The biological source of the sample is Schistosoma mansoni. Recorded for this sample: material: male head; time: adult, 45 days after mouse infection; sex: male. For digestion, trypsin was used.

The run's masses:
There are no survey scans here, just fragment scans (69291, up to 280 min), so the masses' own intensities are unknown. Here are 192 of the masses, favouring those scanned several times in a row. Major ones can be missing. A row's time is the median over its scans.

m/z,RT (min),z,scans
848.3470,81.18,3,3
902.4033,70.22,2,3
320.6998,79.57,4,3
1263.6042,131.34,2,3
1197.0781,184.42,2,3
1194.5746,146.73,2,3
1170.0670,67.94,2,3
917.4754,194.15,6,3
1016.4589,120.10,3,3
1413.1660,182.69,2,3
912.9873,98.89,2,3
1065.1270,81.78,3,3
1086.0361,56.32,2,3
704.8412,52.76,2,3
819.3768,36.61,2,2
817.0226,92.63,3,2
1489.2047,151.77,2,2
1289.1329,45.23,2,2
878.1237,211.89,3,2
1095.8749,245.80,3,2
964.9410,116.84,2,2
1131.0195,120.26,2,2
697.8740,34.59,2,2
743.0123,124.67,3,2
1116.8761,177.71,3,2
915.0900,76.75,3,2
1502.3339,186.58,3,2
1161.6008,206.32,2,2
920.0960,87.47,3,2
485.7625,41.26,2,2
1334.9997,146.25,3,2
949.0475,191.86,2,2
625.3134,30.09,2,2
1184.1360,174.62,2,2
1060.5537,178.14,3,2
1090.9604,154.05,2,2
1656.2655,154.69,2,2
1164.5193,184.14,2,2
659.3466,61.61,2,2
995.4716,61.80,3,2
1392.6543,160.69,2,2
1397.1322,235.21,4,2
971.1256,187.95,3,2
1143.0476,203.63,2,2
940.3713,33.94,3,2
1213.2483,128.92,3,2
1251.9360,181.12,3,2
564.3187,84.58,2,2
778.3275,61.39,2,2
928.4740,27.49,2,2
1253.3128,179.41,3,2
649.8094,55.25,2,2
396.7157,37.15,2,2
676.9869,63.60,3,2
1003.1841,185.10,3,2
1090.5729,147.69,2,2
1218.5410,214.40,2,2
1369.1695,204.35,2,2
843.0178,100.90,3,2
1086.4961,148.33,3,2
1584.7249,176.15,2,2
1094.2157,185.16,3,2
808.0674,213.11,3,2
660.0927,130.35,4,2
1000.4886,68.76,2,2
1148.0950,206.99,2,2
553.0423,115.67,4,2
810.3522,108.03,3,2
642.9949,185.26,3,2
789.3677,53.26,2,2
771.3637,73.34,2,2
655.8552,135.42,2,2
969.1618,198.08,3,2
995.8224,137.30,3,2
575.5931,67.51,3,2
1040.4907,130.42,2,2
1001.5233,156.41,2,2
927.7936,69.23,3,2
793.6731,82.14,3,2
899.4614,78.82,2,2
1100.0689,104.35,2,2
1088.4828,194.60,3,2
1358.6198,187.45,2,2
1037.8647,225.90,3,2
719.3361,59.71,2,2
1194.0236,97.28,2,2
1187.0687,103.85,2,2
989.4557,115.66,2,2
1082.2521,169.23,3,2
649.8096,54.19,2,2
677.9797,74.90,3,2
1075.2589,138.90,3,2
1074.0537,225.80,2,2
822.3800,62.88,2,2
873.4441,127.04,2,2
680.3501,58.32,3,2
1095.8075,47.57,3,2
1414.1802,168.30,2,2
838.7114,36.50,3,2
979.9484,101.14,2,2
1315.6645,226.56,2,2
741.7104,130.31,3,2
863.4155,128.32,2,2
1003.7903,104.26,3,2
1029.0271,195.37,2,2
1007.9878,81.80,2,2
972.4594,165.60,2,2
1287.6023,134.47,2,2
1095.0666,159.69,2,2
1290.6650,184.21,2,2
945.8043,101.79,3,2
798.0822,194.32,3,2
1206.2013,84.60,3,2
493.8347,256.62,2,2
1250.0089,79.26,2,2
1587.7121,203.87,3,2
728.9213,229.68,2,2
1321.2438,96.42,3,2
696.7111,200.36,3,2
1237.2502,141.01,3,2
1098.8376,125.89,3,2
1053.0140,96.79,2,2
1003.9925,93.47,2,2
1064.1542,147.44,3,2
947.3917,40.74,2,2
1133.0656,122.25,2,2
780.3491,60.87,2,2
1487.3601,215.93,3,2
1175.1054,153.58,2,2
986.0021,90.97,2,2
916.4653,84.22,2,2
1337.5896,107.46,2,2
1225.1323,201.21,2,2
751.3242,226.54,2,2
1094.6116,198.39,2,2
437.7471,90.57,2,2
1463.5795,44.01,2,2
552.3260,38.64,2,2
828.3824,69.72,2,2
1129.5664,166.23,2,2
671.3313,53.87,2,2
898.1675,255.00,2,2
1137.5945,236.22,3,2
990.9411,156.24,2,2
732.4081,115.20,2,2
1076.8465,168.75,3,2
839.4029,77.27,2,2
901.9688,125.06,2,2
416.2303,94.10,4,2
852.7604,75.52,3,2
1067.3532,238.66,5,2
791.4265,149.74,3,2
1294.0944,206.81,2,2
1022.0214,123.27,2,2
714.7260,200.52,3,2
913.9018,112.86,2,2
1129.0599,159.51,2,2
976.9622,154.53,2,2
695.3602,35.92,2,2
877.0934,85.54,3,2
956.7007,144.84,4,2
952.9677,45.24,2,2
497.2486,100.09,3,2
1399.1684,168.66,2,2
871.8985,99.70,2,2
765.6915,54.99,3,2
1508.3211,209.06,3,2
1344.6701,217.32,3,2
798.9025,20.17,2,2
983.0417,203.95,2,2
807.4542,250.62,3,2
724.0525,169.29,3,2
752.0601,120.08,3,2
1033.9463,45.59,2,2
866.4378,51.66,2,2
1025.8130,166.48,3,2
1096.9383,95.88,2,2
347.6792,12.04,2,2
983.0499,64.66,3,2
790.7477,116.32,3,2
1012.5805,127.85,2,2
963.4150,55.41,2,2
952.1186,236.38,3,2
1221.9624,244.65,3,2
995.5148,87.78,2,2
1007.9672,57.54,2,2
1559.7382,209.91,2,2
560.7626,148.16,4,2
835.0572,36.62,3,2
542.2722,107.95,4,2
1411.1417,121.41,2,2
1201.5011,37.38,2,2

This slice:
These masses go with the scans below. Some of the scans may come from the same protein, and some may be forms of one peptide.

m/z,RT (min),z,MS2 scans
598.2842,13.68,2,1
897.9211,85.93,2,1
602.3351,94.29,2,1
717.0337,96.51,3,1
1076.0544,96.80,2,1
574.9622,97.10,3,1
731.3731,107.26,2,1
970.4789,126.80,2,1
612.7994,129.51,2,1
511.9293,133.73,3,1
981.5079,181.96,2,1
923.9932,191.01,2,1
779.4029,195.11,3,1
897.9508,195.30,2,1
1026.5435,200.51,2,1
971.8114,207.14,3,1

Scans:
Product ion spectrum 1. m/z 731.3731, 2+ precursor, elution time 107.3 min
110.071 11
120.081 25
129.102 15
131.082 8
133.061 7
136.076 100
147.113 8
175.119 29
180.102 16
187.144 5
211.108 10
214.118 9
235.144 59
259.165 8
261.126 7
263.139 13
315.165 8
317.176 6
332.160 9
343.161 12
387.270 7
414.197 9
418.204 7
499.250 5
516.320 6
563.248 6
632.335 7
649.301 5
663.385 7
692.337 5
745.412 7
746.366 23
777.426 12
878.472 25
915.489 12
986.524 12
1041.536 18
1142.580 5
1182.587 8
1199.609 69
Identified fragments: immonium F at 120.08 | immonium Y at 136.08 | y1 at 175.12 | a2 at 235.14 | b2 at 263.14 | y3 at 387.27 | y4 at 516.32 | y5 at 663.39 | y6 at 777.43 | y7 at 878.47 | y8 at 1041.54 | y9 at 1142.58 | y10-NH3 at 1182.59 | y10 at 1199.61
Candidate sequences: {"YVGTYTNFEIVR": "99%"}
Protein: Eukaryotic translation initiation factor 3 subunit B (A0A3Q0KGE3)

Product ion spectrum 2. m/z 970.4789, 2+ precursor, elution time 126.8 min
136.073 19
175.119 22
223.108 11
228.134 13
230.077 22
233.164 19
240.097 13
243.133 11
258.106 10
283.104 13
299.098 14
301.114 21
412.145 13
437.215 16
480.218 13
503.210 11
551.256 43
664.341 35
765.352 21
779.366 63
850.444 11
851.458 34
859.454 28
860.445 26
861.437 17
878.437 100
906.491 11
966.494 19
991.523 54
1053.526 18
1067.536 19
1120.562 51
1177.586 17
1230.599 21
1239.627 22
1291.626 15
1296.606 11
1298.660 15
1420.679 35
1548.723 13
Identified fragments: y1 at 175.12 | b2 at 243.13 | y8 at 859.45
Candidate sequences: {"ELSSYERTNVADALQSR as its M+1 isotope": "50%", "VSGFPRSTTESMYGHRK": "10%"}
Different peptides fit this precursor.
Protein: cAMP-dependent protein kinase type II regulatory subunit (A0A3Q0KLT7), if the peptide is right

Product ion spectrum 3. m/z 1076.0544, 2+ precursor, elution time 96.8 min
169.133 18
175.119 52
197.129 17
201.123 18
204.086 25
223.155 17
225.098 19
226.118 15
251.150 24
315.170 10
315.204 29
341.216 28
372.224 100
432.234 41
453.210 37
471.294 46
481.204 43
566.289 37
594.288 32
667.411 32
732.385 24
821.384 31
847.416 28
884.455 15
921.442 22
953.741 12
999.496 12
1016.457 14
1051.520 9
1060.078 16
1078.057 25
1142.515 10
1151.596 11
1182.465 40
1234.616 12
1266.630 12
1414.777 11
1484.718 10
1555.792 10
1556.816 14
Identified fragments: a2 at 201.12 | int. GPA at 226.12 | y3 at 315.20 | y4 at 372.22 | a4 at 453.21 | y5 at 471.29 | b4 at 481.20 | a5 at 566.29 | b5 at 594.29 | y7 at 667.41 | b8-H2O at 821.38 | y9 at 884.46 | y10 at 999.50 | y16 at 1555.79
Candidate sequences: {"VEDHLGSTVIVDGC[Carbamidomethyl]PVVGPAK as its M+2 isotope": "90%"}
Protein: Eukaryotic translation initiation factor 3 subunit B (A0A3Q0KGE3)

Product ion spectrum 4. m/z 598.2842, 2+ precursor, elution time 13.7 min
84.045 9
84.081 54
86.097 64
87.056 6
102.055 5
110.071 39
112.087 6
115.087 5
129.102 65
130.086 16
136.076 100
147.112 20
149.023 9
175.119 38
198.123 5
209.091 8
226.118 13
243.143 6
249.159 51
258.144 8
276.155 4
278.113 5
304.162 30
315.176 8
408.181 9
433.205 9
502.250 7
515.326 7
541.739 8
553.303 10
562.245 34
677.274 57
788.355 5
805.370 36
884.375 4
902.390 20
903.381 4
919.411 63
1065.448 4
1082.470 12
Identified fragments: immonium E-H2O at 84.05 | immonium K-NH3 at 84.08 | immonium L/I at 86.10 | immonium N at 87.06 | immonium E at 102.06 | immonium R-NH3 at 112.09 | immonium Y at 136.08 | y1 at 175.12 | int. NK at 243.14 | a2 at 249.16 | int. YN at 278.11 | y2 at 304.16 | y3 at 433.21 | y8++ at 541.74 | y4 at 562.25 | y5 at 677.27 | y6 at 805.37 | y7-NH3 at 902.39 | y7 at 919.41 | y8-NH3 at 1065.45 | y8 at 1082.47
Candidate sequences: {"LYNKDEEER": "99%"}
Protein: Eukaryotic translation initiation factor 3 subunit B (A0A3Q0KGE3)

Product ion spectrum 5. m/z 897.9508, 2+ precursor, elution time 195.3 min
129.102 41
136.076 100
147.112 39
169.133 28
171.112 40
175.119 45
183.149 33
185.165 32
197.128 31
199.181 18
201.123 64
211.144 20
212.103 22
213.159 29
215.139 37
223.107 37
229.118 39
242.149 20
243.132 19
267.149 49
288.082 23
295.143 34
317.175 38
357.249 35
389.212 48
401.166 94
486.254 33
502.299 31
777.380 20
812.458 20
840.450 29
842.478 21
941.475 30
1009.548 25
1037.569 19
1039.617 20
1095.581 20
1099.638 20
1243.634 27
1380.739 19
Identified fragments: y1-H2O at 129.10 | immonium Y at 136.08 | y1 at 147.11 | b2 at 171.11 | int. GDD at 288.08 | y4 at 389.21 | b4 at 401.17 | y5 at 502.30
Candidate sequences: {"LGDDIWSYLTELNAGK": "90%"}
Protein: Putative clasp2 protein (A0A5K4EUM0)

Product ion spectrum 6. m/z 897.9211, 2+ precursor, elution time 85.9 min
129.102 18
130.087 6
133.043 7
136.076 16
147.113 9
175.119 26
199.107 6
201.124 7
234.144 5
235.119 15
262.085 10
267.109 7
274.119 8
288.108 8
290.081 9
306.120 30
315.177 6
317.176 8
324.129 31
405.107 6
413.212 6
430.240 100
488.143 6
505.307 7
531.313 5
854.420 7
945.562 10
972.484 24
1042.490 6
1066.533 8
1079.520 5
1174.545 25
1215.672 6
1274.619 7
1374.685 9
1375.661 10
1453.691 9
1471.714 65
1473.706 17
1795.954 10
Identified fragments: y1 at 175.12 | int. PT at 199.11 | int. TV at 201.12 | int. HP at 235.12 | int. EH at 267.11 | b3-H2O at 306.12 | y3-H2O at 315.18 | b3 at 324.13 | y4-NH3 at 413.21 | y4 at 430.24 | y8 at 972.48 | y10 at 1174.55 | y13-H2O at 1453.69 | y13 at 1471.71
Candidate sequences: {"GEHPTVSDIQWDPTGR": "90%"}
Protein: Eukaryotic translation initiation factor 3 subunit B (A0A3Q0KGE3)

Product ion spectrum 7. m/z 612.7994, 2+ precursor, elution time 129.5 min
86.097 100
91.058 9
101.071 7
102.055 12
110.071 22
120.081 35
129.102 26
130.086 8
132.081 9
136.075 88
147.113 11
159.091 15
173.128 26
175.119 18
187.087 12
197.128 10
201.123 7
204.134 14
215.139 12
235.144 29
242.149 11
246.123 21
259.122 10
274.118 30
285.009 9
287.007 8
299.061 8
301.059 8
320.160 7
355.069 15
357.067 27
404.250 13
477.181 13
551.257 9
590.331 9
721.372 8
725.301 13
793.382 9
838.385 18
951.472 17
Identified fragments: immonium L/I at 86.10 | immonium E at 102.06 | immonium F at 120.08 | immonium W at 159.09 | y1 at 175.12 | a2 at 246.12 | b2 at 274.12 | y5 at 725.30 | y6 at 838.39 | y7 at 951.47
Candidate sequences: {"SWLLNEFC[Carbamidomethyl]R": "90%"}
Protein: Eukaryotic translation initiation factor 3 subunit B (A0A3Q0KGE3)

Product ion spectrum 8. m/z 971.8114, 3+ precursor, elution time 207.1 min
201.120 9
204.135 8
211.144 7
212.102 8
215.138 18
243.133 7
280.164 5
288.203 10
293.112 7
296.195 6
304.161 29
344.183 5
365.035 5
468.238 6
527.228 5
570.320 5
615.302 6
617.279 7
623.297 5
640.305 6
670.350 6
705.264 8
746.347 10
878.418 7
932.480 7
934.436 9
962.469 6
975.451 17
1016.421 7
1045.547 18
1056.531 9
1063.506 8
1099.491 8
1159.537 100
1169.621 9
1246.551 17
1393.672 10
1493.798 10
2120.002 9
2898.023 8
Identified fragments: int. PL at 211.14 | int. PN at 212.10 | b2 at 215.14 | int. IE at 243.13 | y2 at 304.16 | b3 at 344.18 | y5 at 617.28 | int. PSPNFP at 640.31 | y6-H2O at 746.35 | y16++ at 934.44 | y8 at 975.45 | y10 at 1159.54 | y11 at 1246.55
Candidate sequences: {"TIEFSPLEQFM[Oxidation]ITLSPSPNFPTDER as its M+1 isotope": "90%"}
Protein: Eukaryotic translation initiation factor 3 subunit B (A0A3Q0KGE3)

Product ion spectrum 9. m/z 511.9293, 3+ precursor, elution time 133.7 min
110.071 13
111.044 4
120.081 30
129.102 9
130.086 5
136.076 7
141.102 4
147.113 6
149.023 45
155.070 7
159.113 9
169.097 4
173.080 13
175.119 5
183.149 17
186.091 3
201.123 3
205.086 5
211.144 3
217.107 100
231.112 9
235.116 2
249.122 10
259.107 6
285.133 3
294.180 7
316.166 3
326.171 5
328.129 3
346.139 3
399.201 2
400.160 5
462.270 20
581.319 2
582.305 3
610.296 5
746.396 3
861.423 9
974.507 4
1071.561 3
Identified fragments: immonium H at 110.07 | immonium F at 120.08 | y1-H2O at 129.10 | y1-NH3 at 130.09 | y1 at 147.11 | a2 at 249.12 | b2-H2O at 259.11 | y2 at 294.18 | int. PAF at 316.17 | int. PID at 326.17 | b3-H2O at 346.14 | int. DFH at 400.16 | y4 at 462.27 | y5-NH3 at 582.31 | int. PIDFH at 610.30 | y6 at 746.40 | y7 at 861.42 | y8 at 974.51 | y9 at 1071.56
Candidate sequences: {"EFSVPIDFHPAFK": "99%"}
Protein: Eukaryotic translation initiation factor 3 subunit B (A0A3Q0KGE3)

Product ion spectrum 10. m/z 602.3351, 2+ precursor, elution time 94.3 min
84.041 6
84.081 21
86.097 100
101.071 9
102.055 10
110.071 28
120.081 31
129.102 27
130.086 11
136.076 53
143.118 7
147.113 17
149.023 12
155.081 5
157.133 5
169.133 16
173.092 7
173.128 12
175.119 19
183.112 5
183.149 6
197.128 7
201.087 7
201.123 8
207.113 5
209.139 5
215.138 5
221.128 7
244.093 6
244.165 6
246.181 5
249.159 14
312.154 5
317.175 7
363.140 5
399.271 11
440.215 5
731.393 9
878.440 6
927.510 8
Identified fragments: immonium K-NH3 at 84.08 | immonium L/I at 86.10 | immonium Q at 101.07 | immonium E at 102.06 | y1-H2O at 129.10 | y1-NH3 at 130.09 | immonium Y at 136.08 | y1 at 147.11 | int. PV-CO at 169.13 | int. PV at 197.13 | int. DQ at 244.09 | y2 at 246.18 | a2 at 249.16 | int. PVD at 312.15 | int. PVDQ at 440.22 | y6 at 731.39 | y8 at 927.51
Candidate sequences: {"LYPVDQLEVK": "90%"}
Protein: Eukaryotic translation initiation factor 3 subunit B (A0A3Q0KGE3)

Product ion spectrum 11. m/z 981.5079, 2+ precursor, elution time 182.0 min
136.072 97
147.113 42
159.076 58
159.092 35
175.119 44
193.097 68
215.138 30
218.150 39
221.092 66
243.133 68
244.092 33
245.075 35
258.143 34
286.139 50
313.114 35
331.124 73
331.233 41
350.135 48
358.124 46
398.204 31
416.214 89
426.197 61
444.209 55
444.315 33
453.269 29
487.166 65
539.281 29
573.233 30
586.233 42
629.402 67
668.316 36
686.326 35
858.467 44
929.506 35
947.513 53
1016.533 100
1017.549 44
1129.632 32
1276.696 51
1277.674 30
Identified fragments: y1 at 147.11 | b2 at 159.08 | int. LE-CO at 215.14 | y2 at 218.15 | int. LE at 243.13 | int. ADG at 244.09 | int. DGI at 286.14 | b4-H2O at 313.11 | b4 at 331.12 | y3 at 331.23 | a5 at 416.21 | b5-H2O at 426.20 | b5 at 444.21 | y4 at 444.32 | b6-H2O at 539.28 | y6 at 629.40 | b7-H2O at 668.32 | b7 at 686.33 | y8 at 858.47 | y9 at 929.51 | y10 at 1016.53 | y11 at 1129.63 | y12 at 1276.70
Candidate sequences: {"SADGILEFISANDGQILAK": "99%"}
Protein: Eukaryotic translation initiation factor 3 subunit B (A0A3Q0KGE3)

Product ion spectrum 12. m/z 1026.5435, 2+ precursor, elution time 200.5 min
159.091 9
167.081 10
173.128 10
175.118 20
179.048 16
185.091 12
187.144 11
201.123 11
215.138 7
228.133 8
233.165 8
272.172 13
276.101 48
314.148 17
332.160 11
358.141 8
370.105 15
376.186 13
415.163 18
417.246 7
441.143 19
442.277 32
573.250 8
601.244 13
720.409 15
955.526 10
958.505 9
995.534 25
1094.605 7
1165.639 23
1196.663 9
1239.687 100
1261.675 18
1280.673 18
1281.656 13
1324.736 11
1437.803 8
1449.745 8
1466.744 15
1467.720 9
Identified fragments: y1 at 175.12 | a2 at 233.17 | y2 at 272.17 | b3 at 376.19 | y11 at 1261.68 | y13 at 1449.75
Candidate sequences: {"LFDLNSTSFSNLLQSLPR": "90%"}
Protein: Putative clasp2 protein (A0A5K4EUM0)

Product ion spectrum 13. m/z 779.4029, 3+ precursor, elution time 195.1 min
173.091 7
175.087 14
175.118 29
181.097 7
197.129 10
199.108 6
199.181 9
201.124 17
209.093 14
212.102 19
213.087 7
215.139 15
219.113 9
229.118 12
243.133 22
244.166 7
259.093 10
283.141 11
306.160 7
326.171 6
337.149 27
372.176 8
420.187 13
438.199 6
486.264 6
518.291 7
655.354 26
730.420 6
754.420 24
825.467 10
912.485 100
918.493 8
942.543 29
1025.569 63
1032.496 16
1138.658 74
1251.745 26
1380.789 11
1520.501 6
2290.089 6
Identified fragments: y1 at 175.12 | int. TI-H2O at 197.13 | a2 at 199.11 | int. IS at 201.12 | b2-H2O at 209.09 | int. TI at 215.14 | int. EL at 243.13 | int. EE at 259.09 | b3-H2O at 337.15 | int. EEL at 372.18 | b4-H2O at 438.20 | y4 at 518.29 | y5 at 655.35 | y6 at 754.42 | y7 at 825.47 | y8 at 912.49 | y9 at 1025.57 | y10 at 1138.66 | y11 at 1251.75 | y12 at 1380.79
Candidate sequences: {"EPQTEEELEILISAVHETIR": "99%"}
Protein: Eukaryotic translation initiation factor 3 subunit B (A0A3Q0KGE3)

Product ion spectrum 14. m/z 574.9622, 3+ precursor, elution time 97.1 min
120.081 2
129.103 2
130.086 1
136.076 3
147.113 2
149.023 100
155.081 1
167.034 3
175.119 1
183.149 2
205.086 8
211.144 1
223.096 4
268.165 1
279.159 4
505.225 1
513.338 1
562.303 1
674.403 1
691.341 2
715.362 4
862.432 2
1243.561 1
Identified fragments: immonium F at 120.08 | y1-H2O at 129.10 | y1-NH3 at 130.09 | y1 at 147.11 | b3 at 268.17 | y4 at 505.23 | y6 at 715.36 | y7 at 862.43 | y10 at 1243.56
Candidate sequences: {"IGPIVDHEFPLDNEK": "90%"}
Protein: Eukaryotic translation initiation factor 3 subunit B (A0A3Q0KGE3)

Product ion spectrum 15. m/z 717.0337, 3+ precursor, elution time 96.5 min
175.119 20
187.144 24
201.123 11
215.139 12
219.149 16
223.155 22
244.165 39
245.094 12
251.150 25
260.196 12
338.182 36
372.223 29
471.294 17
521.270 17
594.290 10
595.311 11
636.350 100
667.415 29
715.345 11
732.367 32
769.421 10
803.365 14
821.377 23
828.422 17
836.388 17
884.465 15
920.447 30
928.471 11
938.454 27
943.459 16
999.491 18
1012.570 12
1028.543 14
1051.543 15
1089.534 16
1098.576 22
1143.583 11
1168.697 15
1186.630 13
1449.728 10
Identified fragments: a2 at 201.12 | y4 at 372.22 | y5 at 471.29 | b5 at 594.29 | y7 at 667.42 | b8-H2O at 821.38 | y9 at 884.47 | b9-H2O at 920.45 | b9 at 938.45 | y10 at 999.49 | b10 at 1051.54 | y11 at 1098.58
Candidate sequences: {"VEDHLGSTVIVDGC[Carbamidomethyl]PVVGPAK": "90%"}
Protein: Eukaryotic translation initiation factor 3 subunit B (A0A3Q0KGE3)

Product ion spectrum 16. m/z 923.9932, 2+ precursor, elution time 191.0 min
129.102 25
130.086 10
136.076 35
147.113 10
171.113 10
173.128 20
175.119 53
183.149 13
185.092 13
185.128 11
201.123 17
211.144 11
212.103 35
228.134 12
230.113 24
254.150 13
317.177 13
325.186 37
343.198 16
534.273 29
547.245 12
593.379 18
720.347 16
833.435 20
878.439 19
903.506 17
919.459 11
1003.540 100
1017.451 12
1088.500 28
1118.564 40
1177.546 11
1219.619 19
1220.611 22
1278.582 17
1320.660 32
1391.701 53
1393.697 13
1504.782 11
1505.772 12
Identified fragments: int. GI at 171.11 | int. SI-CO at 173.13 | y1 at 175.12 | int. IA at 185.13 | int. SI at 201.12 | b3-H2O at 212.10 | b3 at 230.11 | b4-H2O at 325.19 | b4 at 343.20 | y4 at 534.27 | y5 at 720.35 | y6 at 833.44 | y8 at 1003.54 | y9 at 1118.56 | y10 at 1219.62 | y11 at 1320.66 | y12 at 1391.70 | y13 at 1504.78
Candidate sequences: {"AASIIATTN[Deamidated]GILWLMDR": "99%"}
Protein: cAMP-dependent protein kinase type II regulatory subunit (A0A3Q0KLT7)

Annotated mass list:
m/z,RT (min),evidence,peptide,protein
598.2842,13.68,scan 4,LYNKDEEER,Eukaryotic translation initiation factor 3 subunit B (A0A3Q0KGE3)
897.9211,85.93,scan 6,GEHPTVSDIQWDPTGR,Eukaryotic translation initiation factor 3 subunit B (A0A3Q0KGE3)
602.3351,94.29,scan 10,LYPVDQLEVK,Eukaryotic translation initiation factor 3 subunit B (A0A3Q0KGE3)
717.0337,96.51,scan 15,VEDHLGSTVIVDGC[Carbamidomethyl]PVVGPAK,Eukaryotic translation initiation factor 3 subunit B (A0A3Q0KGE3)
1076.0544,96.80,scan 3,VEDHLGSTVIVDGC[Carbamidomethyl]PVVGPAK as its M+2 isotope,Eukaryotic translation initiation factor 3 subunit B (A0A3Q0KGE3)
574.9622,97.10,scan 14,IGPIVDHEFPLDNEK,Eukaryotic translation initiation factor 3 subunit B (A0A3Q0KGE3)
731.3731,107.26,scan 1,YVGTYTNFEIVR,Eukaryotic translation initiation factor 3 subunit B (A0A3Q0KGE3)
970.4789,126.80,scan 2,ELSSYERTNVADALQSR as its M+1 isotope (uncertain),"cAMP-dependent protein kinase type II regulatory subunit (A0A3Q0KLT7), if the peptide is right"
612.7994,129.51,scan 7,SWLLNEFC[Carbamidomethyl]R,Eukaryotic translation initiation factor 3 subunit B (A0A3Q0KGE3)
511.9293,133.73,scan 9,EFSVPIDFHPAFK,Eukaryotic translation initiation factor 3 subunit B (A0A3Q0KGE3)
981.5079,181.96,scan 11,SADGILEFISANDGQILAK,Eukaryotic translation initiation factor 3 subunit B (A0A3Q0KGE3)
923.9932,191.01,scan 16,AASIIATTN[Deamidated]GILWLMDR,cAMP-dependent protein kinase type II regulatory subunit (A0A3Q0KLT7)
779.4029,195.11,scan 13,EPQTEEELEILISAVHETIR,Eukaryotic translation initiation factor 3 subunit B (A0A3Q0KGE3)
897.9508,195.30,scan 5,LGDDIWSYLTELNAGK,Putative clasp2 protein (A0A5K4EUM0)
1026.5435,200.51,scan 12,LFDLNSTSFSNLLQSLPR,Putative clasp2 protein (A0A5K4EUM0)
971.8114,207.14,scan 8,TIEFSPLEQFM[Oxidation]ITLSPSPNFPTDER as its M+1 isotope,Eukaryotic translation initiation factor 3 subunit B (A0A3Q0KGE3)

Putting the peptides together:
- Scans 1, 3, 4, 6, 7, 8, 9, 10, 11, 13, 14 and 15: 11 peptides of Eukaryotic translation initiation factor 3 subunit B (A0A3Q0KGE3). These scans cover residues 25-45, 60-74, 142-150, 225-249, 265-277, 392-403, 408-417, 488-522, 625-633 and 647-666 of its 671 residues.
- Scans 5 and 12: 2 peptides of Putative clasp2 protein (A0A5K4EUM0). These scans cover residues 757-774 and 1225-1240 of its 1265 residues.